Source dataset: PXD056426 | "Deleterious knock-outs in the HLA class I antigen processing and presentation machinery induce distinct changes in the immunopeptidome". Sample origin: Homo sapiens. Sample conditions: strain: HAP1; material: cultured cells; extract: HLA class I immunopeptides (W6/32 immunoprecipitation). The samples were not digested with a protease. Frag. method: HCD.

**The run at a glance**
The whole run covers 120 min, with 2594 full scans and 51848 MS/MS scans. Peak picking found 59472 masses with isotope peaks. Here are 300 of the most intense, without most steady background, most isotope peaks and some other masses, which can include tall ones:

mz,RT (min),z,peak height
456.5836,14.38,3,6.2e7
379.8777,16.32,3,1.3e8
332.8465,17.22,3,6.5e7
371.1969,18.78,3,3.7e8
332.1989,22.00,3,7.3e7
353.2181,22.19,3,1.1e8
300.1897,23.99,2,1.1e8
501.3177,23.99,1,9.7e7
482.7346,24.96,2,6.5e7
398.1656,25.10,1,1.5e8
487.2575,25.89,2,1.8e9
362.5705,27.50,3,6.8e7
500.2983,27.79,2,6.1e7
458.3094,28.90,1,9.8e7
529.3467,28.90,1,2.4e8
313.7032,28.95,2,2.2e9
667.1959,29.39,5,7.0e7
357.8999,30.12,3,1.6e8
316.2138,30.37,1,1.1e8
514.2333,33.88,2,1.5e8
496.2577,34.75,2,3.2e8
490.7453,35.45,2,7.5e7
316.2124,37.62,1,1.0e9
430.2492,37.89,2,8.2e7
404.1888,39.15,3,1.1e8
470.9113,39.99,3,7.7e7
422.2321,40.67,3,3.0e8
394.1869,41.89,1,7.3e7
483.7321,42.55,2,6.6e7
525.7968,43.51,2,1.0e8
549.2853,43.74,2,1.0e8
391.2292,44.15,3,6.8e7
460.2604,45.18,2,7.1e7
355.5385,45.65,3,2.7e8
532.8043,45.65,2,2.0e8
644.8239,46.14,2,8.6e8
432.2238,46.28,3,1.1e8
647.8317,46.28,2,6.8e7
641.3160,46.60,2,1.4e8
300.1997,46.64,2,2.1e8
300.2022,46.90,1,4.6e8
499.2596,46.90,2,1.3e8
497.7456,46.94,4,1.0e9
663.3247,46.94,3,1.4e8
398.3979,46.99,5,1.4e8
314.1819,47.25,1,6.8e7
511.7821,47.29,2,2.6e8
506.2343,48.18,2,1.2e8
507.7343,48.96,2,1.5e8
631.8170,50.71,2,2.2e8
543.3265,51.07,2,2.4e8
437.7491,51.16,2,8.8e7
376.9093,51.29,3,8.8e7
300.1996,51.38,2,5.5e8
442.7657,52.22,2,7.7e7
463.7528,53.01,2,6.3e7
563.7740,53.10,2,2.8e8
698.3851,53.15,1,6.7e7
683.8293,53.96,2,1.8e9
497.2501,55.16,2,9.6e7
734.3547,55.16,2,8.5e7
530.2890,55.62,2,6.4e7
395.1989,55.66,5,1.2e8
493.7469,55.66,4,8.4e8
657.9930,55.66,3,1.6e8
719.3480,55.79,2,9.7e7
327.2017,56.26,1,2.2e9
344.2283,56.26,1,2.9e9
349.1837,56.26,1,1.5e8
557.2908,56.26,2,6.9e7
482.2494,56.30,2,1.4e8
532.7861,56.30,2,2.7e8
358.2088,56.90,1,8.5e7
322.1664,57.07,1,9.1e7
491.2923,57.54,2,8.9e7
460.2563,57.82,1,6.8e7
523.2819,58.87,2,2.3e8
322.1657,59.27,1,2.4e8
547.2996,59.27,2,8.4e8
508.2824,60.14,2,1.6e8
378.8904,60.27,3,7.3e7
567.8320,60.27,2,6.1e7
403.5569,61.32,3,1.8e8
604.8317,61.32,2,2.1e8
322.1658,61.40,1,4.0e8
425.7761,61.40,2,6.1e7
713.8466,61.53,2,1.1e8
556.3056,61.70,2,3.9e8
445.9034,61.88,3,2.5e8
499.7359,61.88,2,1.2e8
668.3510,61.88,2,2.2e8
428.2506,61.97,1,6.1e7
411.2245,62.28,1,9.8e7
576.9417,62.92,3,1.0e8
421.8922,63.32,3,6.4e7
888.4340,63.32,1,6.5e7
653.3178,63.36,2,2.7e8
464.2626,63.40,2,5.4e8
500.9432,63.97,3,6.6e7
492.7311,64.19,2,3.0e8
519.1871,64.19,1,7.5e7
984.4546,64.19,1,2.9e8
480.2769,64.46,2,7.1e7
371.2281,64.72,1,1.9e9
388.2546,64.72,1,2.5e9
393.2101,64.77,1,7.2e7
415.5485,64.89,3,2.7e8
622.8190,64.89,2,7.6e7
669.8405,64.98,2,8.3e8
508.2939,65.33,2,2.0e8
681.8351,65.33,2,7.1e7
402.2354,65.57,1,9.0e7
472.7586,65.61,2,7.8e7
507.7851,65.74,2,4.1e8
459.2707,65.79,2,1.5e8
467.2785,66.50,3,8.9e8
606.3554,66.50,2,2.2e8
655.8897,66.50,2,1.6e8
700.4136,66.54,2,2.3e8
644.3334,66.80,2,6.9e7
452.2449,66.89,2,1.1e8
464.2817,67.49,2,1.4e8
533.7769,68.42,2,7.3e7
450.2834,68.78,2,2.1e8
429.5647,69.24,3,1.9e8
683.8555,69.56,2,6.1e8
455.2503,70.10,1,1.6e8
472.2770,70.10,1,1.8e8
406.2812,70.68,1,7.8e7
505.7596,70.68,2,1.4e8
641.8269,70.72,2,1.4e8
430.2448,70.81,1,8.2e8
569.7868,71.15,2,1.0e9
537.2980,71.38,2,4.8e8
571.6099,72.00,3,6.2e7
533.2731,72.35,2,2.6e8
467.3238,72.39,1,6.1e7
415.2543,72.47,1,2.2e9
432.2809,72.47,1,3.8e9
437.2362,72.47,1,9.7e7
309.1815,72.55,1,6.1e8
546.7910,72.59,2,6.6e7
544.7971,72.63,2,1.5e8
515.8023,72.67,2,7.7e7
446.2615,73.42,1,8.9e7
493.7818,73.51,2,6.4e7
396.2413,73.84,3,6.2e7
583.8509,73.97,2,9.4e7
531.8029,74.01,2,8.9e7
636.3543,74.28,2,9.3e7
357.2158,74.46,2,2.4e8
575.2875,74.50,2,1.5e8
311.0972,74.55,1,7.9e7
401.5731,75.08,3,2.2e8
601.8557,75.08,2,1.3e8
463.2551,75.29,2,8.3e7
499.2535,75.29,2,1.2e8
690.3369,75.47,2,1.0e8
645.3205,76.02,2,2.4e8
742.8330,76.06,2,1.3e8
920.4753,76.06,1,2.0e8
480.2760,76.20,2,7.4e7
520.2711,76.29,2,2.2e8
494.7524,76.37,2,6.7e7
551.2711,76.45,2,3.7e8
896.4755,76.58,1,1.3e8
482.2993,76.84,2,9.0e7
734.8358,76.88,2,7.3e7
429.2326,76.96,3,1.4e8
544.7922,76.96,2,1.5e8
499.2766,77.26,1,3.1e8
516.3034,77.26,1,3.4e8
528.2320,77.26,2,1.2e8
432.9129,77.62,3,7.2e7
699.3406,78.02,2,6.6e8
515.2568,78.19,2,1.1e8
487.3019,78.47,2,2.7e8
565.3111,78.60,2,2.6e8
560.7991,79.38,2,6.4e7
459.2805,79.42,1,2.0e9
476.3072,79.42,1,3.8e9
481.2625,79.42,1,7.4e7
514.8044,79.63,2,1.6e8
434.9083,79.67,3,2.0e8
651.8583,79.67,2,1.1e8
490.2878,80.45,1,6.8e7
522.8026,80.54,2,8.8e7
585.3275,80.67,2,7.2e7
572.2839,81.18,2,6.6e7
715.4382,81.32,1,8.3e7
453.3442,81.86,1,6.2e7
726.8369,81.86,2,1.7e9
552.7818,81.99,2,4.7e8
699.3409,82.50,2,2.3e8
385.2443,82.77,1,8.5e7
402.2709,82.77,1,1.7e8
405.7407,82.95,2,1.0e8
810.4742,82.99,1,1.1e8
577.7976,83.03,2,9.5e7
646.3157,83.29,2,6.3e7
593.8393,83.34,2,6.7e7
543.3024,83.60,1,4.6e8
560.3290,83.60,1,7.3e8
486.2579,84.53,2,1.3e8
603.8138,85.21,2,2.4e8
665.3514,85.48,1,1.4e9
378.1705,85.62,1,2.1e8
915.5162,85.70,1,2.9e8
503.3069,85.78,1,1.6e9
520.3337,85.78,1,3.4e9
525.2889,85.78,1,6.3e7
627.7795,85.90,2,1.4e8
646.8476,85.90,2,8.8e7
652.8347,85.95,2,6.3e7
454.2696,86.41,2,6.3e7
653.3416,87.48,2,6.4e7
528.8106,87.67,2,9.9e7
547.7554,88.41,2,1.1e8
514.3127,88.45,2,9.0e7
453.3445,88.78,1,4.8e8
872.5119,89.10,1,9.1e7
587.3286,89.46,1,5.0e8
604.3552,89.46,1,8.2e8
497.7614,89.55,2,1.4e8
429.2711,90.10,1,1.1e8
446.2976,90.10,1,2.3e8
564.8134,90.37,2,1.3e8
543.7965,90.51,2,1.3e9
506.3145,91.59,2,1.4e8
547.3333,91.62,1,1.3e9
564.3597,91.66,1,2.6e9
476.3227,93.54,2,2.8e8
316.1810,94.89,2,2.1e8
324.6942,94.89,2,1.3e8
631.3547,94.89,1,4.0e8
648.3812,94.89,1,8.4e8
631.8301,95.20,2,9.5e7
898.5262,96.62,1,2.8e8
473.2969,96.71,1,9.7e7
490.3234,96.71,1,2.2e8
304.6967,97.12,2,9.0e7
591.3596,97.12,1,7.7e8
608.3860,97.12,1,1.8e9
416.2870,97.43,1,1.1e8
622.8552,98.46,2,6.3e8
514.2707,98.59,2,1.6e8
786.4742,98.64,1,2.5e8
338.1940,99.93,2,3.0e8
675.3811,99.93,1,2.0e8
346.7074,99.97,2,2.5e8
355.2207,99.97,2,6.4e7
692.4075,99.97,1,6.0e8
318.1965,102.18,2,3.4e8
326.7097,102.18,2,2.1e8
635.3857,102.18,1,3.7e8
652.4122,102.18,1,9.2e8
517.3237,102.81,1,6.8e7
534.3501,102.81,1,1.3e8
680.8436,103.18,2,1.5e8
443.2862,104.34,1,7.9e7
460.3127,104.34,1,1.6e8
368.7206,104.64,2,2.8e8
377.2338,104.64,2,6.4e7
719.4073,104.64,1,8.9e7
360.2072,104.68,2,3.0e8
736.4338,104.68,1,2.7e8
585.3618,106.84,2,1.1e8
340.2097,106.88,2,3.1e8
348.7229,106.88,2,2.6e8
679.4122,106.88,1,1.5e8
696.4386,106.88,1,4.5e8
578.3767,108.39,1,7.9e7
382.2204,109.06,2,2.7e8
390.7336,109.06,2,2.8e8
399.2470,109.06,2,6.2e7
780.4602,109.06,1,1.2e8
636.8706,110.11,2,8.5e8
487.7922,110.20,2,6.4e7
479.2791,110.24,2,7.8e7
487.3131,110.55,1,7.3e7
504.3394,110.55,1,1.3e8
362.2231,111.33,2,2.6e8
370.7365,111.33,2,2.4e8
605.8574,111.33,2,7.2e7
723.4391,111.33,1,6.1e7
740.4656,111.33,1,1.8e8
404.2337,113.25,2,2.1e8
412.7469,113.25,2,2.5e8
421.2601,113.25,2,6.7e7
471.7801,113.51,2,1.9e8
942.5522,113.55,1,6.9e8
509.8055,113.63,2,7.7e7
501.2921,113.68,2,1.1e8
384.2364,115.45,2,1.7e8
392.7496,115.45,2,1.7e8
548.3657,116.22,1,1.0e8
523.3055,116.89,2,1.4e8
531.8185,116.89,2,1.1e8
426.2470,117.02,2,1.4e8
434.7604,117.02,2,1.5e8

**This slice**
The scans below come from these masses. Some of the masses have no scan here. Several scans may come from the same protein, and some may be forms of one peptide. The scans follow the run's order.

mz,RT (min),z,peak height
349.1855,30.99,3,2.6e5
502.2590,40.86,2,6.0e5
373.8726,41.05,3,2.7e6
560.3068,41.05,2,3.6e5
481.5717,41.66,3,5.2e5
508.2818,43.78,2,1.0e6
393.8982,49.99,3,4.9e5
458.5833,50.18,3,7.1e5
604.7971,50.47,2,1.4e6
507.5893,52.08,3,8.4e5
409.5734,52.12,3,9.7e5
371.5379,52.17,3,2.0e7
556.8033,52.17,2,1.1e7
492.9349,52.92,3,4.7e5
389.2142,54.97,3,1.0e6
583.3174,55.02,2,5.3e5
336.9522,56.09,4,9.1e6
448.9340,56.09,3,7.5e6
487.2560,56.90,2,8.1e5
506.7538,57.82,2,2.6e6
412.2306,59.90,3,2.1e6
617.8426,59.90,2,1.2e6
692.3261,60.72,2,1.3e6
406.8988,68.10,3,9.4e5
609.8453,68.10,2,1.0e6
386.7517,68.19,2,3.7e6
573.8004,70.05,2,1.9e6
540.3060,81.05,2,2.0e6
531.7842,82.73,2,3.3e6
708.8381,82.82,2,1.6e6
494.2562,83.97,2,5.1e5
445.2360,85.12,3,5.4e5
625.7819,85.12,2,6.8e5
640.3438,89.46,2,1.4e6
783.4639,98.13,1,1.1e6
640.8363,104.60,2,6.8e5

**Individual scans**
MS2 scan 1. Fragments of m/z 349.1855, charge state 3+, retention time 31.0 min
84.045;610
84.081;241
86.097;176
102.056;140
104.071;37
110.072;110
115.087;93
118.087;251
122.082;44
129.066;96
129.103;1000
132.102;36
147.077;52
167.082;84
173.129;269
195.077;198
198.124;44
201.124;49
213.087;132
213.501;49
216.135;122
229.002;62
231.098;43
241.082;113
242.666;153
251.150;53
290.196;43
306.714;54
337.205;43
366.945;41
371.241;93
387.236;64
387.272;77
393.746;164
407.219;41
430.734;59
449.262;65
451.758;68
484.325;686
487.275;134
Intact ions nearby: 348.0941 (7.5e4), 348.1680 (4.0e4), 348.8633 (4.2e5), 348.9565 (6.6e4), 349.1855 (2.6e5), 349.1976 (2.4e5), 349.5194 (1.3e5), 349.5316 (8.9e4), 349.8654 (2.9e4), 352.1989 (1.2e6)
Proposed peptides:
  SLHDM(+15.99)KTVV - very likely, 90%
From: Transformation/transcription domain-associated protein (TRRAP, Q9Y4A5)
Labelled peaks:
  118.087 y(1)+
  201.124 b(2)+
  173.129 a(2)+
  84.081 immonium K-NH3
  86.097 immonium L/I
  110.072 immonium H

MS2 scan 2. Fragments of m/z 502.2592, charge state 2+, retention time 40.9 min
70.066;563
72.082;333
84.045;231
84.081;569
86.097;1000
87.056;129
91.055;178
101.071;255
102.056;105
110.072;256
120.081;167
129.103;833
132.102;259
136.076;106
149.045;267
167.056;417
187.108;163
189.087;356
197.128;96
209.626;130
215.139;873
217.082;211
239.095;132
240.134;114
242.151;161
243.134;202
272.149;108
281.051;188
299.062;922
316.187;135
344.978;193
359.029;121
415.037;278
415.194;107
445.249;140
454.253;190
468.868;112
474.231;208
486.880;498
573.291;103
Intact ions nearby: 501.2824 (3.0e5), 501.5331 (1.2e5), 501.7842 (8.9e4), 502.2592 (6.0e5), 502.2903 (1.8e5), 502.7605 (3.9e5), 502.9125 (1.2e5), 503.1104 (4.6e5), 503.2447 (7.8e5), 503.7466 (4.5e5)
Proposed peptides:
  SEKDIGNQL - very likely, 90%
From: Transformation/transcription domain-associated protein (TRRAP, Q9Y4A5)
Labelled peaks:
  132.102 y(1)+
  217.082 b(2)+
  573.291 b(5)+
  242.151 y(2)-H2O+
  243.134 y(2)-NH3+
  189.087 a(2)+
  84.045 immonium E-H2O
  84.081 immonium K-NH3
  86.097 immonium L/I
  87.056 immonium N
  101.071 immonium Q
  102.056 immonium E

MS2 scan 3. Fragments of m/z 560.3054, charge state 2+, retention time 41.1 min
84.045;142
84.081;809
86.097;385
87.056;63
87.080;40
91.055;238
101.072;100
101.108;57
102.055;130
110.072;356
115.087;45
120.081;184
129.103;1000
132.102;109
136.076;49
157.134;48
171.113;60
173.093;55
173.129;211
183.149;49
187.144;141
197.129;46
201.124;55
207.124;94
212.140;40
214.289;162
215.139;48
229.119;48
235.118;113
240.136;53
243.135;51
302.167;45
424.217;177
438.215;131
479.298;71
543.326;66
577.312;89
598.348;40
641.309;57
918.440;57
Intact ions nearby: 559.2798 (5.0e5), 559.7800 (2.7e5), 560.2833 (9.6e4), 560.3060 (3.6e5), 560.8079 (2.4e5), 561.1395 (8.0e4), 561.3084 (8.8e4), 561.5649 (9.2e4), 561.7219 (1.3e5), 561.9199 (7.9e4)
Proposed peptides:
  KM(+15.99)LDHPHII - very likely, 90%
From: Serine/threonine-protein kinase SIK2 (SIK2, Q9H0K1)
Labelled peaks:
  132.102 y(1)+
  479.298 y(4)+
  641.309 b(5)+
  438.215 b(7)++
  212.140 b(2)-CH4SO+
  577.312 b(5)-CH4SO+
  101.108 a(1)+
  84.081 immonium K-NH3
  86.097 immonium L/I
  110.072 immonium H

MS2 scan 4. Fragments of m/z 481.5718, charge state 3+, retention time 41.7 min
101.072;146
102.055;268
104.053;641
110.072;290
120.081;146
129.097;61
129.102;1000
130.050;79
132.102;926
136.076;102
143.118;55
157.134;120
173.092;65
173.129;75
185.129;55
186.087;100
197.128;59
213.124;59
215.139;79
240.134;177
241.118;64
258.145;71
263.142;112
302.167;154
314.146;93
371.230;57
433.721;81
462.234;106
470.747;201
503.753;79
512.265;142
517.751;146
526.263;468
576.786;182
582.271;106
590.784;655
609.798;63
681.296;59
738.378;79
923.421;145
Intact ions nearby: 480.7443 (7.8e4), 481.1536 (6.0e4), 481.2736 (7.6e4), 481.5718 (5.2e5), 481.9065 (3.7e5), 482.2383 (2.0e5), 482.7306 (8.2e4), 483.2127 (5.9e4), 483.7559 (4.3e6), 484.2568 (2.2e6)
Proposed peptides:
  KEIETHQGQEML - near certain, 99%
From: Serine protease FAM111A (FAM111A, Q96PZ2)
Labelled peaks:
  132.102 y(1)+
  263.142 y(2)+
  258.145 b(2)+
  371.230 b(3)+
  738.378 b(6)+
  433.721 b(7)++
  462.234 b(8)++
  526.263 b(9)++
  590.784 b(10)++
  240.134 b(2)-H2O+
  241.118 b(2)-NH3+
  517.751 b(9)-NH3++
  582.271 b(10)-NH3++
  186.087 internal QG
  314.146 internal QGQ
  101.072 immonium Q
  102.055 immonium E
  104.053 immonium M
  110.072 immonium H

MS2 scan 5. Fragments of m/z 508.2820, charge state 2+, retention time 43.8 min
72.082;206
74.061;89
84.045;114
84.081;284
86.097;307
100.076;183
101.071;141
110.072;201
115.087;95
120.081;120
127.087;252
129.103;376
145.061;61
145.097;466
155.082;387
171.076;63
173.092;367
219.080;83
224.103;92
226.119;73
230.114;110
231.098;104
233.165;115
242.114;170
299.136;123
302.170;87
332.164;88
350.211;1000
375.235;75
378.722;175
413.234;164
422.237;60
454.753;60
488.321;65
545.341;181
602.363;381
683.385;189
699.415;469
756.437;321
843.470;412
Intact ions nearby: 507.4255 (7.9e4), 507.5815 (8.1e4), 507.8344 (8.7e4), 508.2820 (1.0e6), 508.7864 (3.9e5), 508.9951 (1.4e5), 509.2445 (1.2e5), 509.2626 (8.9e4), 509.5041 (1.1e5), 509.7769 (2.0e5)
Proposed peptides:
  ATSGPGGIRTV - near certain, 99%
From: Nuclear pore complex protein Nup133 (NUP133, Q8WUM0)
Labelled peaks:
  375.235 y(3)+
  488.321 y(4)+
  545.341 y(5)+
  602.363 y(6)+
  699.415 y(7)+
  350.211 y(7)++
  756.437 y(8)+
  378.722 y(8)++
  843.470 y(9)+
  422.237 y(9)++
  173.092 b(2)+
  100.076 y(1)-H2O+
  413.234 y(9)-H2O++
  155.082 b(2)-H2O+
  242.114 b(3)-H2O+
  299.136 b(4)-H2O+
  145.097 a(2)+
  145.061 internal SG
  72.082 immonium V
  74.061 immonium T
  86.097 immonium L/I

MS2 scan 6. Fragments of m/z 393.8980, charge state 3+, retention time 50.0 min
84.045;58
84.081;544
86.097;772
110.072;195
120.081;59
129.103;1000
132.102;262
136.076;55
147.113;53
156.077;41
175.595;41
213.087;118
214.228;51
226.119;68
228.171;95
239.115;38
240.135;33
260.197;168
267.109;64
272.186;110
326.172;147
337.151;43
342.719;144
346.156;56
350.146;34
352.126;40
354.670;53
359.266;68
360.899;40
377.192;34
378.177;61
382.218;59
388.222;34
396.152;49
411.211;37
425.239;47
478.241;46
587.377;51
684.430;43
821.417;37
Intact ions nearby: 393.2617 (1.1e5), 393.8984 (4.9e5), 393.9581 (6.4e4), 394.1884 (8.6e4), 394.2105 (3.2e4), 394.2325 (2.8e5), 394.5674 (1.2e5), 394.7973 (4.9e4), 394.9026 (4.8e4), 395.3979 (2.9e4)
Proposed peptides:
  KEHTPDIVKL - near certain, 99%
From: Rabenosyn-5 (RBSN, Q9H1K0)
Labelled peaks:
  132.102 y(1)+
  260.197 y(2)+
  359.266 y(3)+
  587.377 y(5)+
  684.430 y(6)+
  342.719 y(6)++
  354.670 b(6)++
  821.417 b(7)+
  411.211 b(7)++
  240.135 b(2)-H2O+
  377.192 b(3)-H2O+
  378.177 b(3)-NH3+
  478.241 b(4)-H2O+
  346.156 b(6)-NH3++
  388.222 parent-NH3+++
  213.087 internal PD
  228.171 internal VK
  239.115 internal HT
  267.109 internal EH
  326.172 internal PDI
  425.239 internal PDIV
  84.045 immonium E-H2O
  84.081 immonium K-NH3
  86.097 immonium L/I
  110.072 immonium H

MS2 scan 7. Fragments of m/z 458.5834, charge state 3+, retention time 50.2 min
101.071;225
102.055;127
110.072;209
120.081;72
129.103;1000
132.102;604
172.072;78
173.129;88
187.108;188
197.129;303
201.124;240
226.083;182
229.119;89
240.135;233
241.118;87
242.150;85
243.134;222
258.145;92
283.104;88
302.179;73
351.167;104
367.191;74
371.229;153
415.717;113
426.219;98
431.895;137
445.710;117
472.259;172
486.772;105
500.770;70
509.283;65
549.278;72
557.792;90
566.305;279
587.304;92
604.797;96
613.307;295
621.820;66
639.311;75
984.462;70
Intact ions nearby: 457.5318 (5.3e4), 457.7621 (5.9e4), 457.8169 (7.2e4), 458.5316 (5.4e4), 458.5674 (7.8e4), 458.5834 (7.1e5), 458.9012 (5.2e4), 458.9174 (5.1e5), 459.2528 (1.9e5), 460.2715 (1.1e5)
Proposed peptides:
  KELSEKDIGNQL - near certain, 99%
From: Transformation/transcription domain-associated protein (TRRAP, Q9Y4A5)
Labelled peaks:
  132.102 y(1)+
  258.145 b(2)+
  371.229 b(3)+
  587.304 b(5)+
  415.717 b(7)++
  472.259 b(8)++
  500.770 b(9)++
  557.792 b(10)++
  621.820 b(11)++
  242.150 y(2)-H2O+
  243.134 y(2)-NH3+
  240.135 b(2)-H2O+
  241.118 b(2)-NH3+
  549.278 b(10)-NH3++
  613.307 b(11)-NH3++
  101.071 immonium Q
  102.055 immonium E

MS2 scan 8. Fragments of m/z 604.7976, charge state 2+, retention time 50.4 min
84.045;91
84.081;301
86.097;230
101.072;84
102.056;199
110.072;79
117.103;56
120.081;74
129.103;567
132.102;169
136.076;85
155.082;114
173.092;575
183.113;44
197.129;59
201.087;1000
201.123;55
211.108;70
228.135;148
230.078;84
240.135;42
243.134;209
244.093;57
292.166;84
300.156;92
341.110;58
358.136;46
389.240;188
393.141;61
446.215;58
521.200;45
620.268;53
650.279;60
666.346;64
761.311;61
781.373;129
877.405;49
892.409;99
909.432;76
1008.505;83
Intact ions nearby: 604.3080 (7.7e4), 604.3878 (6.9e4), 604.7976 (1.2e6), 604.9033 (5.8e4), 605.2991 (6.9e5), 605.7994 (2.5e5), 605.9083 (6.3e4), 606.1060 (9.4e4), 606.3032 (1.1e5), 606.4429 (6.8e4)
Proposed peptides:
  AEVQDNYKEL - near certain, 99%
From: Tax1-binding protein 1 (TAX1BP1, Q86VP1)
Labelled peaks:
  132.102 y(1)+
  389.240 y(3)+
  666.346 y(5)+
  781.373 y(6)+
  909.432 y(7)+
  1008.505 y(8)+
  201.087 b(2)+
  300.156 b(3)+
  243.134 y(2)-H2O+
  892.409 y(7)-NH3+
  446.215 y(7)-H2O++
  173.092 a(2)+
  228.135 internal VQ
  230.078 internal DN
  244.093 internal QD
  292.166 internal YK
  358.136 internal QDN
  393.141 internal DNY
  521.200 internal QDNY
  84.045 immonium E-H2O
  84.081 immonium K-NH3
  86.097 immonium L/I
  101.072 immonium Q
  102.056 immonium E
  136.076 immonium Y

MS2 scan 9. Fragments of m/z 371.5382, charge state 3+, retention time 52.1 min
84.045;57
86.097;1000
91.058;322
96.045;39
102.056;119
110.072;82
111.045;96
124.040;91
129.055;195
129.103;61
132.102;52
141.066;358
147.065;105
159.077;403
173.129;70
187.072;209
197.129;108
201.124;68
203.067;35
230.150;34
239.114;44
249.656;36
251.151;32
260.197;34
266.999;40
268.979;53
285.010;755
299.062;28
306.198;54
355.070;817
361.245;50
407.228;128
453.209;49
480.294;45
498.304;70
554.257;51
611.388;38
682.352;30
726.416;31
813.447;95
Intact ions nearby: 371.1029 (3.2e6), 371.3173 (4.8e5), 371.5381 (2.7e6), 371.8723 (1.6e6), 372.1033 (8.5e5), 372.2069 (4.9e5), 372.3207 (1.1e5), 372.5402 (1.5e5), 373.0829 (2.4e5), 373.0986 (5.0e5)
Proposed peptides:
  GEISDIHTKL - near certain, 99%
From: Serine/threonine-protein kinase TBK1 (TBK1, Q9UHD2)
Labelled peaks:
  132.102 y(1)+
  260.197 y(2)+
  361.245 y(3)+
  498.304 y(4)+
  249.656 y(4)++
  611.388 y(5)+
  306.198 y(5)++
  726.416 y(6)+
  813.447 y(7)+
  407.228 y(7)++
  187.072 b(2)+
  480.294 y(4)-H2O+
  159.077 a(2)+
  453.209 internal SDIH
  84.045 immonium E-H2O
  86.097 immonium L/I
  102.056 immonium E
  110.072 immonium H

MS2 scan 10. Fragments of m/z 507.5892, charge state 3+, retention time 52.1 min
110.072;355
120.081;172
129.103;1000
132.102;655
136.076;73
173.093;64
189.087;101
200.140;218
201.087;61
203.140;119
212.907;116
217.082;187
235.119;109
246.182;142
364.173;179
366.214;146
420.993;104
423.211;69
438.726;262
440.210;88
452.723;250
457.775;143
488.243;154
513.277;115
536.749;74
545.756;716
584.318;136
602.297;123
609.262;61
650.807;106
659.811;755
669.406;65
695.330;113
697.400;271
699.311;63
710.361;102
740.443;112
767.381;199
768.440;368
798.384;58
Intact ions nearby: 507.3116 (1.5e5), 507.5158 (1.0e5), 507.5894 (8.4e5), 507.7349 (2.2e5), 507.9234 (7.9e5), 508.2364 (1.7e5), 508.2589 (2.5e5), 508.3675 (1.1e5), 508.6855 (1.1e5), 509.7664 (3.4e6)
Proposed peptides:
  REHSSLGHADLDAL - near certain, 99%
From: AH receptor-interacting protein (AIP, O00170)
Labelled peaks:
  132.102 y(1)+
  203.140 y(2)+
  423.211 b(3)+
  710.361 b(6)+
  767.381 b(7)+
  452.723 b(8)++
  488.243 b(9)++
  545.756 b(10)++
  602.297 b(11)++
  659.811 b(12)++
  695.330 b(13)++
  536.749 b(10)-H2O++
  650.807 b(12)-H2O++
  110.072 immonium H

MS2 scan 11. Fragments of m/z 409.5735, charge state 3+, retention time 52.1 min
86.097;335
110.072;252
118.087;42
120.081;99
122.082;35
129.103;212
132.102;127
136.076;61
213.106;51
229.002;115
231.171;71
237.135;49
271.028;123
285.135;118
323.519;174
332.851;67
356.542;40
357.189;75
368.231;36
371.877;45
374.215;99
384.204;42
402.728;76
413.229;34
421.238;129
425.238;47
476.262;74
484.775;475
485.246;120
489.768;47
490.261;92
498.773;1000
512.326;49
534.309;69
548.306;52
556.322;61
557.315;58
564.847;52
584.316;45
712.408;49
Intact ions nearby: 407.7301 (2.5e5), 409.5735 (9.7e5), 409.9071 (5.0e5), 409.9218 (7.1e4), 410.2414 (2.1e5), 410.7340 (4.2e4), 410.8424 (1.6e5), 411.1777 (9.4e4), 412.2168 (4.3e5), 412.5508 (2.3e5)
Proposed peptides:
  REAQVKFHVL - near certain, 99%
From: Chromodomain-helicase-DNA-binding protein 3 (CHD3, Q12873)
Labelled peaks:
  132.102 y(1)+
  231.171 y(2)+
  368.231 y(3)+
  357.189 b(3)+
  485.246 b(4)+
  584.316 b(5)+
  712.408 b(6)+
  498.773 b(8)++
  548.306 b(9)++
  421.238 b(7)-H2O++
  489.768 b(8)-H2O++
  490.261 b(8)-NH3++
  556.322 a(5)+
  237.135 internal HV
  285.135 internal FH
  384.204 internal FHV
  413.229 internal KFH
  86.097 immonium L/I
  110.072 immonium H
  120.081 immonium F

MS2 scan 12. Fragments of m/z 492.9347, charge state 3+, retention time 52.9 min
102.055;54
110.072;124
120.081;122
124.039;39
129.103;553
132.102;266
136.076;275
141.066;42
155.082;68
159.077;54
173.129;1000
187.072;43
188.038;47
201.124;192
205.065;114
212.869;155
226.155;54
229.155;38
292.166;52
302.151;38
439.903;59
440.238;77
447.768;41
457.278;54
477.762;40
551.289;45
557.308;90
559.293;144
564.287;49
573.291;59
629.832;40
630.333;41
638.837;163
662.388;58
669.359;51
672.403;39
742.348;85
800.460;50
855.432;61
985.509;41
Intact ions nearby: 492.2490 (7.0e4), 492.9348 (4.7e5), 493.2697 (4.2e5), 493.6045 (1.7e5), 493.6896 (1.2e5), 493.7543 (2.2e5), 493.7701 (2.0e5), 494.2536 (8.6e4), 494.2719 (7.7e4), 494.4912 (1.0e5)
Proposed peptides:
  SLYKEGHTKGPFL - near certain, 99%
From: Chromodomain-helicase-DNA-binding protein 3 (CHD3, Q12873)
Labelled peaks:
  132.102 y(1)+
  662.388 y(6)+
  985.509 y(9)+
  557.308 y(10)++
  638.837 y(11)++
  201.124 b(2)+
  551.289 b(10)++
  629.832 y(11)-H2O++
  173.129 a(2)+
  155.082 internal GP
  159.077 internal EG-CO
  187.072 internal EG
  292.166 internal YK
  302.151 internal GPF
  102.055 immonium E
  110.072 immonium H
  120.081 immonium F
  136.076 immonium Y
  630.333 y(11)-H2O++ M+1

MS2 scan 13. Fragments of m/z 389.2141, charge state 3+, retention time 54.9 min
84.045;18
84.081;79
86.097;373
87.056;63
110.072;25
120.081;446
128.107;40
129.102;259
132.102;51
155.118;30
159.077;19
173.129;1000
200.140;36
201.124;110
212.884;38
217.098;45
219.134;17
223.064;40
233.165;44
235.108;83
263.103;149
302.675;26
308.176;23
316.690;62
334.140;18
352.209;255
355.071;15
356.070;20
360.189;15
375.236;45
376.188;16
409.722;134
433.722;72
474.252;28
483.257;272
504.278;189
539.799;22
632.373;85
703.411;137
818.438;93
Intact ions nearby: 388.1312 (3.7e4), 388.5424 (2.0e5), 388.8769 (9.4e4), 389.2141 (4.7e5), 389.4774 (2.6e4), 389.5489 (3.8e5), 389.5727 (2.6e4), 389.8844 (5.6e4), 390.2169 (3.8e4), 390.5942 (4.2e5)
Proposed peptides:
  SLFDAKERTV - near certain, 99%
From: Nuclear receptor subfamily 1 group D member 2 (NR1D2, Q14995)
Labelled peaks:
  219.134 y(2)+
  375.236 y(3)+
  504.278 y(4)+
  632.373 y(5)+
  316.690 y(5)++
  703.411 y(6)+
  352.209 y(6)++
  818.438 y(7)+
  409.722 y(7)++
  483.257 y(8)++
  539.799 y(9)++
  201.124 b(2)+
  474.252 b(8)++
  308.176 y(5)-NH3++
  173.129 a(2)+
  200.140 internal AK
  235.108 internal FD-CO
  263.103 internal FD
  334.140 internal FDA
  376.188 internal LFD
  84.045 immonium E-H2O
  84.081 immonium K-NH3
  86.097 immonium L/I
  120.081 immonium F

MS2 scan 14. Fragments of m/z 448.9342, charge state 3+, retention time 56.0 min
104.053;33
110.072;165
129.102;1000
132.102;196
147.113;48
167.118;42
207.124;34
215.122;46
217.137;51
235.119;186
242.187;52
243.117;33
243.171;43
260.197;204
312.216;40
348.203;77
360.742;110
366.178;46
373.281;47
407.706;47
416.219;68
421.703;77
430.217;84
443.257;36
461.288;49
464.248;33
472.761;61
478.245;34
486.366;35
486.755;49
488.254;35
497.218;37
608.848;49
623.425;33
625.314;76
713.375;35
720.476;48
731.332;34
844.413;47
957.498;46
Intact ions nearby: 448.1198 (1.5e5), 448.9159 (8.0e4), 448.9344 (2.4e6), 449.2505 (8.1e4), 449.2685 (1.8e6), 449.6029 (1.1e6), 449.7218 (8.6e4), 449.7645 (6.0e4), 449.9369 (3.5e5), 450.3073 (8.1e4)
Proposed peptides:
  KMLDHPHIIKL - near certain, 99%
From: Serine/threonine-protein kinase SIK2 (SIK2, Q9H0K1)
Labelled peaks:
  132.102 y(1)+
  260.197 y(2)+
  373.281 y(3)+
  486.366 y(4)+
  623.425 y(5)+
  312.216 y(5)++
  720.476 y(6)+
  360.742 y(6)++
  608.848 y(10)++
  488.254 b(4)+
  625.314 b(5)+
  430.217 b(7)++
  486.755 b(8)++
  242.187 y(2)-H2O+
  243.171 y(2)-NH3+
  243.117 b(2)-NH3+
  421.703 b(7)-NH3++
  478.245 b(8)-NH3++
  443.257 parent-NH3+++
  207.124 internal HP-CO
  235.119 internal HP
  348.203 internal PHI
  366.178 internal LDH
  461.288 internal PHII
  497.218 internal MLDH
  104.053 immonium M
  110.072 immonium H

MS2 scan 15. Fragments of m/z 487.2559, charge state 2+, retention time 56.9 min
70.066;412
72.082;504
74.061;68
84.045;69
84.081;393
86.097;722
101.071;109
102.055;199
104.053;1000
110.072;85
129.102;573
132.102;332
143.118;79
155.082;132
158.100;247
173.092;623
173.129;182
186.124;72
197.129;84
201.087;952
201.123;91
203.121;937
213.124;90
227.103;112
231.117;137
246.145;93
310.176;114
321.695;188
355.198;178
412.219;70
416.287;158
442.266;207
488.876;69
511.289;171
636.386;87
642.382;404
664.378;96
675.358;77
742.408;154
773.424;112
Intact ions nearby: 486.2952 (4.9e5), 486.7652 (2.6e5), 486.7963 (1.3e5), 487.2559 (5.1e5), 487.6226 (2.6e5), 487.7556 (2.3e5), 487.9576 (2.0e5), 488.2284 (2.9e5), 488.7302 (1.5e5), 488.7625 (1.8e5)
Proposed peptides:
  AEMPEKGVL - near certain, 98%
From: Forkhead box protein O3B (FOXO3B, A0A2Z4LIS9) (or a close relative)
Labelled peaks:
  132.102 y(1)+
  416.287 y(4)+
  642.382 y(6)+
  321.695 y(6)++
  773.424 y(7)+
  201.087 b(2)+
  173.092 a(2)+
  186.124 internal KG
  227.103 internal PE
  355.198 internal PEK
  412.219 internal PEKG
  511.289 internal PEKGV
  70.066 immonium P
  72.082 immonium V
  84.045 immonium E-H2O
  84.081 immonium K-NH3
  86.097 immonium L/I
  102.055 immonium E
  104.053 immonium M

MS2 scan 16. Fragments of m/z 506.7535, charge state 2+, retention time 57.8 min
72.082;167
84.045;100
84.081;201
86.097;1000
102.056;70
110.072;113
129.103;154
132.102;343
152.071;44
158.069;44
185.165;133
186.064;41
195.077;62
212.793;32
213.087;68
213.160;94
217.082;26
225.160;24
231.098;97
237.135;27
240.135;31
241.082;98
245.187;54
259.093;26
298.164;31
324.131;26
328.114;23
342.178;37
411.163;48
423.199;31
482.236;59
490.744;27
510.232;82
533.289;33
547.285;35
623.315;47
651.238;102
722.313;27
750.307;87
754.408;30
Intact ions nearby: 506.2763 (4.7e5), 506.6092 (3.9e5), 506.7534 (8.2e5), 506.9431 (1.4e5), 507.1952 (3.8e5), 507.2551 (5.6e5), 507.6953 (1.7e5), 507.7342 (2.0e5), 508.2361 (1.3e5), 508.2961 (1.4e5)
Proposed peptides:
  EESGEHVIL - very likely, 90%
From: 116 kDa U5 small nuclear ribonucleoprotein component (EFTUD2, Q15029)
Labelled peaks:
  132.102 y(1)+
  245.187 y(2)+
  754.408 y(7)+
  259.093 b(2)+
  241.082 b(2)-H2O+
  328.114 b(3)-H2O+
  651.238 b(6)-H2O+
  750.307 b(7)-H2O+
  102.056 a(1)+
  231.098 a(2)+
  185.165 internal VI-CO
  213.160 internal VI
  217.082 internal ES
  237.135 internal HV
  324.131 internal GEH
  411.163 internal SGEH
  423.199 internal GEHV
  72.082 immonium V
  84.045 immonium E-H2O
  86.097 immonium L/I
  110.072 immonium H

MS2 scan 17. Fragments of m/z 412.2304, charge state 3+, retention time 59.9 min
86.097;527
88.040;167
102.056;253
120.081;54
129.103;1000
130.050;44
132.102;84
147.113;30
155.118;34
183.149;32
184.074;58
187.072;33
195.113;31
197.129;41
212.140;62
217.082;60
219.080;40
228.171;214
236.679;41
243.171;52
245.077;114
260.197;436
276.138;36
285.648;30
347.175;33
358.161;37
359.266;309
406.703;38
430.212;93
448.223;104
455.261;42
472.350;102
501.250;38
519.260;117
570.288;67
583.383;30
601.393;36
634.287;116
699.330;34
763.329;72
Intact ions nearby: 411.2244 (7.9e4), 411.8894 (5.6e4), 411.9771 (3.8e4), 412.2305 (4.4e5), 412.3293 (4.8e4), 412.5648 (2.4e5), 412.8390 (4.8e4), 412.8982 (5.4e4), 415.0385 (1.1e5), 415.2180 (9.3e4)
Proposed peptides:
  KM(+15.99)ATADEIVKL - near certain, 99%
From: Triokinase/FMN cyclase (TKFC, Q3LXA3)
Labelled peaks:
  132.102 y(1)+
  260.197 y(2)+
  359.266 y(3)+
  472.350 y(4)+
  236.679 y(4)++
  601.393 y(5)+
  276.138 b(2)+
  347.175 b(3)+
  448.223 b(4)+
  519.260 b(5)+
  634.287 b(6)+
  763.329 b(7)+
  243.171 y(2)-NH3+
  583.383 y(5)-H2O+
  212.140 b(2)-CH4SO+
  430.212 b(4)-H2O+
  455.261 b(5)-CH4SO+
  501.250 b(5)-H2O+
  570.288 b(6)-CH4SO+
  699.330 b(7)-CH4SO+
  187.072 internal AD
  217.082 internal DE-CO
  219.080 internal M(+15.99)A
  228.171 internal VK
  245.077 internal DE
  358.161 internal DEI
  86.097 immonium L/I
  88.040 immonium D
  102.056 immonium E

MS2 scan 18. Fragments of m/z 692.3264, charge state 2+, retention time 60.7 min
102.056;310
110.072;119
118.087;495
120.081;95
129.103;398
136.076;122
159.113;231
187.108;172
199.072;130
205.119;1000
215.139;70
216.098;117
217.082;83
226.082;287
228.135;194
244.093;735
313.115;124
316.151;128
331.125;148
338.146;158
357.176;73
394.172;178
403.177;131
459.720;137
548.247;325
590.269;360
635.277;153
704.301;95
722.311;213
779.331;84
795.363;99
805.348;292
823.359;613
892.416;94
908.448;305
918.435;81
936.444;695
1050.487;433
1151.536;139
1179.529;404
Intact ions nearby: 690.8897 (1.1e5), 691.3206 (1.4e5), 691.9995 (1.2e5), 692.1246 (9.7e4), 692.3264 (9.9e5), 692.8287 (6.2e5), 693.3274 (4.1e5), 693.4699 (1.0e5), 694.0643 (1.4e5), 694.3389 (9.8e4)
Proposed peptides:
  REFDSSTLNESV - near certain, 99%
From: Protein YIPF6 (YIPF6, Q96EC8)
Labelled peaks:
  118.087 y(1)+
  205.119 y(2)+
  548.247 b(4)+
  635.277 b(5)+
  722.311 b(6)+
  823.359 b(7)+
  936.444 b(8)+
  1050.487 b(9)+
  1179.529 b(10)+
  590.269 b(10)++
  187.108 y(2)-H2O+
  316.151 y(3)-H2O+
  704.301 b(6)-H2O+
  805.348 b(7)-H2O+
  403.177 b(7)-H2O++
  918.435 b(8)-H2O+
  459.720 b(8)-H2O++
  795.363 a(7)+
  908.448 a(8)+
  1151.536 a(10)+
  199.072 internal ES-H2O
  215.139 internal TL
  216.098 internal NE-CO
  217.082 internal ES
  226.082 internal NE-H2O
  228.135 internal LN
  244.093 internal NE
  313.115 internal NES-H2O
  331.125 internal NES
  357.176 internal LNE
  102.056 immonium E
  120.081 immonium F

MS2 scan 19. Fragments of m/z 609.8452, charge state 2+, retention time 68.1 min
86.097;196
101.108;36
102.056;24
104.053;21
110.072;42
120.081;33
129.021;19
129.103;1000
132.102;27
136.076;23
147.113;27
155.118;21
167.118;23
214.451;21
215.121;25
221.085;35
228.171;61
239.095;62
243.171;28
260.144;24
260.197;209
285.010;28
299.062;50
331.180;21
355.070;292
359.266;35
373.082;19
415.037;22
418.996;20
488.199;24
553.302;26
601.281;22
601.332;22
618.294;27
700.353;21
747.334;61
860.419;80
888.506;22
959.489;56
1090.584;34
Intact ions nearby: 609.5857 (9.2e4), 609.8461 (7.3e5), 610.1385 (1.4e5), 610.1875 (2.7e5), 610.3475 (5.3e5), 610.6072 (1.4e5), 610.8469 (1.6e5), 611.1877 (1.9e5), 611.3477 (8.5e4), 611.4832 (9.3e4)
Against scan 17, this peptide measures about 15.99 Da lighter. The peaks in common include that scan's y(1)+, y(2)+ and y(3)+. Moved by the same mass: that scan's b(2)+ to 260.144, b(3)+ to 331.180, b(6)+ to 618.294, b(7)+ to 747.334.
Proposed peptides:
  KMATADEIVKL - near certain, 99%
From: Triokinase/FMN cyclase (TKFC, Q3LXA3)
Labelled peaks:
  132.102 y(1)+
  260.197 y(2)+
  359.266 y(3)+
  888.506 y(8)+
  1090.584 y(10)+
  260.144 b(2)+
  331.180 b(3)+
  618.294 b(6)+
  747.334 b(7)+
  860.419 b(8)+
  959.489 b(9)+
  243.171 y(2)-NH3+
  101.108 a(1)+
  601.332 parent-NH3++
  86.097 immonium L/I
  102.056 immonium E
  104.053 immonium M

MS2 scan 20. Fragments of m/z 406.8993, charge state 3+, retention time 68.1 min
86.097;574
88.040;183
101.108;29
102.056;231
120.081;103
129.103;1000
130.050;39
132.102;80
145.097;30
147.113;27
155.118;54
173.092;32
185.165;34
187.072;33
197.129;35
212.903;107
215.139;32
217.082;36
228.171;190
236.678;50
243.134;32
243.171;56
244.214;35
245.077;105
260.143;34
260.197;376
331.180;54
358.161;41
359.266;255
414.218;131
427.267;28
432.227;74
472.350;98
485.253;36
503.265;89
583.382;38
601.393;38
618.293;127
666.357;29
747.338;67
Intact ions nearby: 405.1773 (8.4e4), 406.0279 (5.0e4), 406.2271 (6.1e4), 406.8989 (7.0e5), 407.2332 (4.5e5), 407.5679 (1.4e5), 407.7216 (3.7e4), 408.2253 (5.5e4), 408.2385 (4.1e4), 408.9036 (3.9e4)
The same neutral mass as scan 19, at another charge and at about the same time. Shared peaks include that scan's b(2)+, b(3)+, b(6)+, b(7)+, y(1)+, y(2)+ and y(3)+.
Proposed peptides:
  KMATADEIVKL - near certain, 99%
From: Triokinase/FMN cyclase (TKFC, Q3LXA3)
Labelled peaks:
  132.102 y(1)+
  260.197 y(2)+
  359.266 y(3)+
  472.350 y(4)+
  236.678 y(4)++
  601.393 y(5)+
  260.143 b(2)+
  331.180 b(3)+
  432.227 b(4)+
  503.265 b(5)+
  618.293 b(6)+
  747.338 b(7)+
  243.171 y(2)-NH3+
  583.382 y(5)-H2O+
  414.218 b(4)-H2O+
  485.253 b(5)-H2O+
  243.134 b(5)-H2O++
  101.108 a(1)+
  145.097 internal AT-CO
  173.092 internal AT
  187.072 internal AD
  217.082 internal DE-CO
  228.171 internal VK
  245.077 internal DE
  358.161 internal DEI
  86.097 immonium L/I
  88.040 immonium D
  102.056 immonium E

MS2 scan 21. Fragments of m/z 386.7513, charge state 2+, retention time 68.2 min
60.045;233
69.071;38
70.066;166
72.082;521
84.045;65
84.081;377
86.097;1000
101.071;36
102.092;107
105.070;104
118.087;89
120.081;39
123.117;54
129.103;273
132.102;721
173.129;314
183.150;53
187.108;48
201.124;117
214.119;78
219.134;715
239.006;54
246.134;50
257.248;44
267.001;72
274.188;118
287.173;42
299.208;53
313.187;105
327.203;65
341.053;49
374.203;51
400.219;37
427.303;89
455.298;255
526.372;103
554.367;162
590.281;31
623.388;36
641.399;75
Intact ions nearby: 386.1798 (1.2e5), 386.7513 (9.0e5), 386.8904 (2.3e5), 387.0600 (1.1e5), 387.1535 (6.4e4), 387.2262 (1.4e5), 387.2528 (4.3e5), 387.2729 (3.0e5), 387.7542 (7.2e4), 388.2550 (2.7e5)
Proposed peptides:
  KLGGVVSI - very likely, 95%
From: Transformation/transcription domain-associated protein (TRRAP, Q9Y4A5)
Labelled peaks:
  132.102 y(1)+
  219.134 y(2)+
  299.208 b(3)+
  455.298 b(5)+
  554.367 b(6)+
  641.399 b(7)+
  201.124 y(2)-H2O+
  623.388 b(7)-H2O+
  427.303 a(5)+
  526.372 a(6)+
  187.108 internal VS
  214.119 internal GGV
  313.187 internal GGVV
  327.203 internal LGGV
  60.045 immonium S
  72.082 immonium V
  84.081 immonium K-NH3
  86.097 immonium L/I

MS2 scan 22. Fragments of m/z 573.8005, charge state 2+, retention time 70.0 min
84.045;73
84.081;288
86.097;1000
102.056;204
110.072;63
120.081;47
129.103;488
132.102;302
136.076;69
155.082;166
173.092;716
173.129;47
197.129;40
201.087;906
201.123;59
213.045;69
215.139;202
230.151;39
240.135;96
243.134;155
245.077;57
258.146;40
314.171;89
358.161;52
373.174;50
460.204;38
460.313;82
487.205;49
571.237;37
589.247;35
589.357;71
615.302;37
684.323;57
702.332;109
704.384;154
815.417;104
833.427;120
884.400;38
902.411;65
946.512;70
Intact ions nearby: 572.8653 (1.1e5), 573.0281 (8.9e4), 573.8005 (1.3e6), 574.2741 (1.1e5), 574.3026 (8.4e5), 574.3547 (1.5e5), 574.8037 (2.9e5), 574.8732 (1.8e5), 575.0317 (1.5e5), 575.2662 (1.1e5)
Proposed peptides:
  AELEDEKSLL - near certain, 99%
From: Neuronal pentraxin-2 (NPTX2, P47972)
Labelled peaks:
  132.102 y(1)+
  460.313 y(4)+
  589.357 y(5)+
  704.384 y(6)+
  833.427 y(7)+
  946.512 y(8)+
  201.087 b(2)+
  314.171 b(3)+
  902.411 b(8)+
  815.417 y(7)-H2O+
  884.400 b(8)-H2O+
  173.092 a(2)+
  173.129 internal SL-CO
  201.123 internal SL
  215.139 internal EL-CO
  230.151 internal EK-CO
  240.135 internal EK-H2O
  243.134 internal EL
  245.077 internal ED
  258.146 internal EK
  358.161 internal LED
  373.174 internal DEK
  460.204 internal DEKS
  487.205 internal ELED
  84.045 immonium E-H2O
  84.081 immonium K-NH3
  86.097 immonium L/I
  102.056 immonium E

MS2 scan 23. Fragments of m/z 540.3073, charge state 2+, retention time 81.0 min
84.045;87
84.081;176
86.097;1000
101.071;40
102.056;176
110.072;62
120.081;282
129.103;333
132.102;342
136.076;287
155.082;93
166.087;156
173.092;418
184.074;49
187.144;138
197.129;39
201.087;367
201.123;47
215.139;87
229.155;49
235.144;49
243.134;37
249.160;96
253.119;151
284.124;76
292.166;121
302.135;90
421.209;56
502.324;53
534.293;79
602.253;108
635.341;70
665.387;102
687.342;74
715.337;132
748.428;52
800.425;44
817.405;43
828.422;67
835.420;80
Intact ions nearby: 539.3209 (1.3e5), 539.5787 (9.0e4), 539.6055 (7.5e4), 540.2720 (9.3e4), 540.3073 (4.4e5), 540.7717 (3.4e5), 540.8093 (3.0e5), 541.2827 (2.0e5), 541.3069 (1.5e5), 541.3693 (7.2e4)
Proposed peptides:
  AETLYKEIL - near certain, 98%
From: Kinesin light chain 4 (KLC4, Q9NSK0) (or a close relative)
Labelled peaks:
  132.102 y(1)+
  502.324 y(4)+
  665.387 y(5)+
  201.087 b(2)+
  302.135 b(3)+
  835.420 b(7)+
  284.124 b(3)-H2O+
  817.405 b(7)-H2O+
  173.092 a(2)+
  187.144 internal TL-CO
  197.129 internal TL-H2O
  215.139 internal TL
  243.134 internal EI
  292.166 internal YK
  421.209 internal YKE
  534.293 internal LYKE
  84.045 immonium E-H2O
  84.081 immonium K-NH3
  86.097 immonium L/I
  102.056 immonium E
  136.076 immonium Y

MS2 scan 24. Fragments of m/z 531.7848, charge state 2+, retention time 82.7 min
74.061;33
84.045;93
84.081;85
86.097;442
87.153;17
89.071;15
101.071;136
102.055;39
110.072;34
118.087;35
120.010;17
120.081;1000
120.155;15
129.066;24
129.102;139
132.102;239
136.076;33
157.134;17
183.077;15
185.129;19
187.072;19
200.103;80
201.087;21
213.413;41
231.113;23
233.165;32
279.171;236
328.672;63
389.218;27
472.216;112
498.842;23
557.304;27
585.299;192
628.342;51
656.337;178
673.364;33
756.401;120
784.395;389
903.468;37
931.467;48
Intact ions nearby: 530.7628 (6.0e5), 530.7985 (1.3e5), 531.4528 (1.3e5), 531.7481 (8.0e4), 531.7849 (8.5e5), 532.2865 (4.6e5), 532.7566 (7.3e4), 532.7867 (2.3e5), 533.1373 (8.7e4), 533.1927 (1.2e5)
Proposed peptides:
  REGEIAQFL - near certain, 99%
From: AH receptor-interacting protein (AIP, O00170)
Labelled peaks:
  132.102 y(1)+
  279.171 y(2)+
  472.216 b(4)+
  585.299 b(5)+
  656.337 b(6)+
  328.672 b(6)++
  784.395 b(7)+
  931.467 b(8)+
  389.218 y(3)-H2O+
  557.304 a(5)+
  628.342 a(6)+
  756.401 a(7)+
  903.468 a(8)+
  157.134 internal IA-CO
  185.129 internal IA
  187.072 internal EG
  200.103 internal AQ
  84.045 immonium E-H2O
  86.097 immonium L/I
  101.071 immonium Q
  102.055 immonium E
  120.081 immonium F

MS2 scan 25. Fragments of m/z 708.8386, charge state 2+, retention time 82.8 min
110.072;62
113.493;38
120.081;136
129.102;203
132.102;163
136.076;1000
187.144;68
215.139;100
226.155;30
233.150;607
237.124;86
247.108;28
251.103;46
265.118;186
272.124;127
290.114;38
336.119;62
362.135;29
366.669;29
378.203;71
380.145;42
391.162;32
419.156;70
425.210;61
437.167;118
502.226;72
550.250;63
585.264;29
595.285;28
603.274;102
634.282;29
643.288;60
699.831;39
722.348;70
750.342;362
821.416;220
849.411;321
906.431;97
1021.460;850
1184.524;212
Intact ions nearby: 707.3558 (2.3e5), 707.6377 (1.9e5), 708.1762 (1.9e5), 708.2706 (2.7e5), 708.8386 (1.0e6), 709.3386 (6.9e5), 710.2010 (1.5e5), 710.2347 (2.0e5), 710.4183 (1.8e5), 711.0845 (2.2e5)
Proposed peptides:
  RESETFVGDYTL - near certain, 99%
From: 1-phosphatidylinositol 4,5-bisphosphate phosphodiesterase gamma-1 (PLCG1, P19174)
Labelled peaks:
  132.102 y(1)+
  233.150 y(2)+
  502.226 b(4)+
  603.274 b(5)+
  750.342 b(6)+
  849.411 b(7)+
  425.210 b(7)++
  906.431 b(8)+
  1021.460 b(9)+
  1184.524 b(10)+
  643.288 b(11)++
  215.139 y(2)-H2O+
  378.203 y(3)-H2O+
  550.250 y(5)-H2O+
  585.264 b(5)-H2O+
  366.669 b(6)-H2O++
  634.282 b(11)-H2O++
  722.348 a(6)+
  821.416 a(7)+
  699.831 parent-H2O++
  237.124 internal YT-CO
  247.108 internal YT-H2O
  265.118 internal YT
  272.124 internal VGD
  336.119 internal GDY
  362.135 internal DYT-H2O
  380.145 internal DYT
  437.167 internal GDYT
  120.081 immonium F
  136.076 immonium Y

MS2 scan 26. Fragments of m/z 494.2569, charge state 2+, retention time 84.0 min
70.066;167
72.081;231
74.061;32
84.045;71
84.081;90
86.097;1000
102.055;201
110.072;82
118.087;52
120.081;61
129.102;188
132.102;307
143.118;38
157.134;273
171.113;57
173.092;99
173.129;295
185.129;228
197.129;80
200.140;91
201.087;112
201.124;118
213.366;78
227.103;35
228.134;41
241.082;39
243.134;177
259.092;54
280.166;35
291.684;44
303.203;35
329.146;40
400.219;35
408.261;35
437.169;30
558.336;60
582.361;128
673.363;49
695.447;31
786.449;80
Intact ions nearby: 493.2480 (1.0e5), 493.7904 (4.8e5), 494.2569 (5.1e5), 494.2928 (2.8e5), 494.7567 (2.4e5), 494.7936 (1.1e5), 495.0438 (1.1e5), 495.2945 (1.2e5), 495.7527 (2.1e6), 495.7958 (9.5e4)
Proposed peptides:
  AEAGVGLEEI - toss-up, 60%
From: Triokinase/FMN cyclase (TKFC, Q3LXA3), if the peptide is right
Labelled peaks:
  132.102 y(1)+
  201.087 b(2)+
  329.146 b(4)+
  243.134 y(2)-H2O+
  173.092 a(2)+
  143.118 internal GL-CO
  171.113 internal GL
  228.134 internal AGV
  241.082 internal EE-H2O
  259.092 internal EE
  72.081 immonium V
  84.045 immonium E-H2O
  86.097 immonium L/I
  102.055 immonium E

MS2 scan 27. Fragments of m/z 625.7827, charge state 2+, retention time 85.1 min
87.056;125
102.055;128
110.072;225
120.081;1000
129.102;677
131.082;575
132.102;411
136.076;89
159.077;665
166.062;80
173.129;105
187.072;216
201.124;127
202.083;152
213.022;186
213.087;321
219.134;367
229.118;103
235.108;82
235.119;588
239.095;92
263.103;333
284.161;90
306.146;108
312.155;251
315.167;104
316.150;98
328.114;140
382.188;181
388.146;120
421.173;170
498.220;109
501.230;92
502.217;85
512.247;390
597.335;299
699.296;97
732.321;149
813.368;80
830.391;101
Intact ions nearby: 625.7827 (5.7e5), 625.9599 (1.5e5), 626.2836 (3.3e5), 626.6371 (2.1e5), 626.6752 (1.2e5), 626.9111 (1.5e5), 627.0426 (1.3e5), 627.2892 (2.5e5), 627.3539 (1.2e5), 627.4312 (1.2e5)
Proposed peptides:
  SAFDPDVGENSL - near certain, 99%
From: Protocadherin-18 (PCDH18, Q9HCL0)
Labelled peaks:
  132.102 y(1)+
  219.134 y(2)+
  830.391 y(8)+
  159.077 b(2)+
  306.146 b(3)+
  421.173 b(4)+
  732.321 b(7)+
  201.124 y(2)-H2O+
  315.167 y(3)-H2O+
  316.150 y(3)-NH3+
  501.230 y(5)-H2O+
  502.217 y(5)-NH3+
  813.368 y(8)-NH3+
  131.082 a(2)+
  187.072 internal GE
  202.083 internal NS
  213.087 internal DP
  235.108 internal FD-CO
  263.103 internal FD
  312.155 internal PDV
  328.114 internal DPD
  388.146 internal GENS
  498.220 internal PDVGE
  87.056 immonium N
  102.055 immonium E
  120.081 immonium F

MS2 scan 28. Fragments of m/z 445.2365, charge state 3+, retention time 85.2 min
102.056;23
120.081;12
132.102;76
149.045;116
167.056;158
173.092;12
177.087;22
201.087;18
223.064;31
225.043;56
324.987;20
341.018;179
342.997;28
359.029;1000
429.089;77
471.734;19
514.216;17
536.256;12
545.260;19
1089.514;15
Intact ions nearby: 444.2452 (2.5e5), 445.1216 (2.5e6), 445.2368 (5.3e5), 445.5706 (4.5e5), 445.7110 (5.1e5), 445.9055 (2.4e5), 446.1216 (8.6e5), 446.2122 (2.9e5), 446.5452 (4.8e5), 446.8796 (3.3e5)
Proposed peptides:
  AEAHRFFTEIL - very likely, 90%
From: Trafficking protein particle complex subunit 12 (TRAPPC12, Q8WVT3)
Labelled peaks:
  132.102 y(1)+
  201.087 b(2)+
  1089.514 b(9)+
  545.260 b(9)++
  471.734 b(8)-H2O++
  536.256 b(9)-H2O++
  173.092 a(2)+
  102.056 immonium E
  120.081 immonium F

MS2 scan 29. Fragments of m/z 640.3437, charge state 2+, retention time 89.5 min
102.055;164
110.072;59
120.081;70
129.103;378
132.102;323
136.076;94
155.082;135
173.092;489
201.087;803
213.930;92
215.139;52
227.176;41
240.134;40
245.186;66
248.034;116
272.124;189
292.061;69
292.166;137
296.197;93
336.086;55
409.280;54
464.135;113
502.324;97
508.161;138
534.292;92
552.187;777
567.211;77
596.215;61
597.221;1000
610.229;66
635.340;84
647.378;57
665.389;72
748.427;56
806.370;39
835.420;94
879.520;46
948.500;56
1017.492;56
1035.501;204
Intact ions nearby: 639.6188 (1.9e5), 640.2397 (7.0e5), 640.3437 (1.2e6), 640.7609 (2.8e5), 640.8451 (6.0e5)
Against scan 23, the neutral mass is about 200.07 Da heavier. Recurring here: that scan's b(2)+, y(1)+, y(4)+ and y(5)+. Moved by the same mass: that scan's b(7)+ to 1035.501 (b(9)+ here).
Proposed peptides:
  AEAETLYKEIL - near certain, 99%
From: Kinesin light chain 4 (KLC4, Q9NSK0)
Labelled peaks:
  132.102 y(1)+
  245.186 y(2)+
  502.324 y(4)+
  665.389 y(5)+
  879.520 y(7)+
  201.087 b(2)+
  272.124 b(3)+
  1035.501 b(9)+
  227.176 y(2)-H2O+
  647.378 y(5)-H2O+
  1017.492 b(9)-H2O+
  173.092 a(2)+
  534.292 internal LYKE
  102.055 immonium E
  136.076 immonium Y

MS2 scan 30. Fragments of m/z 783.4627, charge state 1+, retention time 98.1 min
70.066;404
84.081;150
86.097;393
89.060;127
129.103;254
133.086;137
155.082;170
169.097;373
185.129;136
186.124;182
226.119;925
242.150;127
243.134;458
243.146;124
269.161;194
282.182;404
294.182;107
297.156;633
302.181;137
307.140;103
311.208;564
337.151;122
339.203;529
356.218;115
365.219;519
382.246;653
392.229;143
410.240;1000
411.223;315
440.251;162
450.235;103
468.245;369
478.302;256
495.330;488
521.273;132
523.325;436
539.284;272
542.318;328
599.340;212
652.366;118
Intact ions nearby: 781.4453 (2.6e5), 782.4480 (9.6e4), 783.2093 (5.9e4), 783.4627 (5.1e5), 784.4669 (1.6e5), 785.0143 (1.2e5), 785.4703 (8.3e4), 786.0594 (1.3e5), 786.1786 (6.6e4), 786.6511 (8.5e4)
Proposed peptides:
  LAGPALEL - near certain, 99%
From: BRISC and BRCA1-A complex member 1 (BABAM1, Q9NWV8)
Labelled peaks:
  542.318 y(5)+
  599.340 y(6)+
  185.129 b(2)+
  242.150 b(3)+
  339.203 b(4)+
  410.240 b(5)+
  523.325 b(6)+
  652.366 b(7)+
  243.134 y(2)-H2O+
  356.218 y(3)-H2O+
  392.229 b(5)-H2O+
  311.208 a(4)+
  382.246 a(5)+
  495.330 a(6)+
  226.119 internal AGP
  282.182 internal PAL
  297.156 internal AGPA
  411.223 internal PALE
  70.066 immonium P
  86.097 immonium L/I

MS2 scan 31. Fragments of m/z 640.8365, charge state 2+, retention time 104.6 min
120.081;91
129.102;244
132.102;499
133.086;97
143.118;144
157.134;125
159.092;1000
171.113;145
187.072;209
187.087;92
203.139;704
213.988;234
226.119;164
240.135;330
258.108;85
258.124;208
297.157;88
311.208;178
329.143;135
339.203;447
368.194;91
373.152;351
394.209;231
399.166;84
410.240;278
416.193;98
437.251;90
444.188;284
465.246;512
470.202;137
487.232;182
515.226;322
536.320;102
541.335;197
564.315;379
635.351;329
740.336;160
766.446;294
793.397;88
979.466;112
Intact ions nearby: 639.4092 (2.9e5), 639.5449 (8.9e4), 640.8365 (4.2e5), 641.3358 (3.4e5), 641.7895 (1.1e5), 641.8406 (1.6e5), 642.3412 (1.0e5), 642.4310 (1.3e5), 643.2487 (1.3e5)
Proposed peptides:
  GEWAAPGAPAAVAL - near certain, 99%
From: Tumor suppressor ARF (CDKN2A, Q8N726)
Labelled peaks:
  132.102 y(1)+
  203.139 y(2)+
  541.335 y(6)+
  766.446 y(9)+
  187.072 b(2)+
  373.152 b(3)+
  444.188 b(4)+
  515.226 b(5)+
  740.336 b(8)+
  979.466 b(11)+
  416.193 a(4)+
  487.232 a(5)+
  143.118 internal AV-CO
  171.113 internal AV
  226.119 internal APG
  240.135 internal AAP
  258.124 internal WA
  297.157 internal AAPG
  339.203 internal PAAV
  394.209 internal PGAPA
  410.240 internal PAAVA
  465.246 internal PGAPAA
  159.092 immonium W

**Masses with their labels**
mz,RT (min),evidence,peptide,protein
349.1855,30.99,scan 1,SLHDM(+15.99)KTVV,TRRAP
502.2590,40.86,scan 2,SEKDIGNQL,TRRAP
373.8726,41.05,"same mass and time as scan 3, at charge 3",KM(+15.99)LDHPHII,SIK2
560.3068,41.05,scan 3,KM(+15.99)LDHPHII,SIK2
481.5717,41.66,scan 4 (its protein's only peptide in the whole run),KEIETHQGQEML,FAM111A (rests on one peptide)
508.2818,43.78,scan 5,ATSGPGGIRTV,NUP133
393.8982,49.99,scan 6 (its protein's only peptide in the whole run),KEHTPDIVKL,RBSN (rests on one peptide)
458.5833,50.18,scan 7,KELSEKDIGNQL,TRRAP
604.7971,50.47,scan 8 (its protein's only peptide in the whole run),AEVQDNYKEL,TAX1BP1 (rests on one peptide)
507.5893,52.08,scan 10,REHSSLGHADLDAL,AIP
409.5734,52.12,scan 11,REAQVKFHVL,CHD3
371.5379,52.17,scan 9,GEISDIHTKL,TBK1
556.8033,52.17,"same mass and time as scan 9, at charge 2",GEISDIHTKL,TBK1
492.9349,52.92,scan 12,SLYKEGHTKGPFL,CHD3
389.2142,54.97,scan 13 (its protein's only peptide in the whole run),SLFDAKERTV,NR1D2 (rests on one peptide)
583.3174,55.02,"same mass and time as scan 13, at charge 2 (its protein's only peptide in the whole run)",SLFDAKERTV,NR1D2 (rests on one peptide)
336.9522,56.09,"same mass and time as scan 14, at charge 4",KMLDHPHIIKL,SIK2
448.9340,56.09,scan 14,KMLDHPHIIKL,SIK2
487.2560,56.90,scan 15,AEMPEKGVL,FOXO3B (or a close relative)
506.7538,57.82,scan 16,EESGEHVIL,EFTUD2
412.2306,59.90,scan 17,KM(+15.99)ATADEIVKL,TKFC
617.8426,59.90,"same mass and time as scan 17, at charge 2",KM(+15.99)ATADEIVKL,TKFC
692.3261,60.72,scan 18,REFDSSTLNESV,YIPF6
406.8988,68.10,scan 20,KMATADEIVKL,TKFC
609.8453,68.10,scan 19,KMATADEIVKL,TKFC
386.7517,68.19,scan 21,KLGGVVSI,TRRAP
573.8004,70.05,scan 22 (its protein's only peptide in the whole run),AELEDEKSLL,NPTX2 (rests on one peptide)
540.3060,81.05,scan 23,AETLYKEIL,KLC4 (or a close relative)
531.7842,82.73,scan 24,REGEIAQFL,AIP
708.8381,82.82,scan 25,RESETFVGDYTL,PLCG1
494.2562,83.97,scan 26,AEAGVGLEEI (uncertain),"TKFC, if the peptide is right"
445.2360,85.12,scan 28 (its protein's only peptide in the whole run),AEAHRFFTEIL,TRAPPC12 (rests on one peptide)
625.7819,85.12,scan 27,SAFDPDVGENSL,PCDH18
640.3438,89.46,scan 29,AEAETLYKEIL,KLC4
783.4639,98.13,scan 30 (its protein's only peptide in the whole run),LAGPALEL,BABAM1 (rests on one peptide)
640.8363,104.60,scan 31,GEWAAPGAPAAVAL,CDKN2A

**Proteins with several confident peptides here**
- Scans 1, 2, 7 and 21: 4 peptides of Transformation/transcription domain-associated protein (TRRAP, Q9Y4A5). These scans cover residues 1157-1164, 2577-2588 and 2963-2971 of its 3859 residues.
- Scans 3 and 14: 2 peptides of Serine/threonine-protein kinase SIK2 (SIK2, Q9H0K1). These scans cover residues 72-82 of its 926 residues.
- Scans 10 and 24: 2 peptides of AH receptor-interacting protein (AIP, O00170). These scans cover residues 81-89 and 128-141 of its 330 residues.
- Scans 11 and 12: 2 peptides of Chromodomain-helicase-DNA-binding protein 3 (CHD3, Q12873). These scans cover residues 777-789 and 849-858 of its 2000 residues.
- Scans 23 and 29: 2 peptides of Kinesin light chain 4 (KLC4, Q9NSK0). These scans cover residues 396-406 of its 619 residues. 1 of the peptides could also come from a close relative.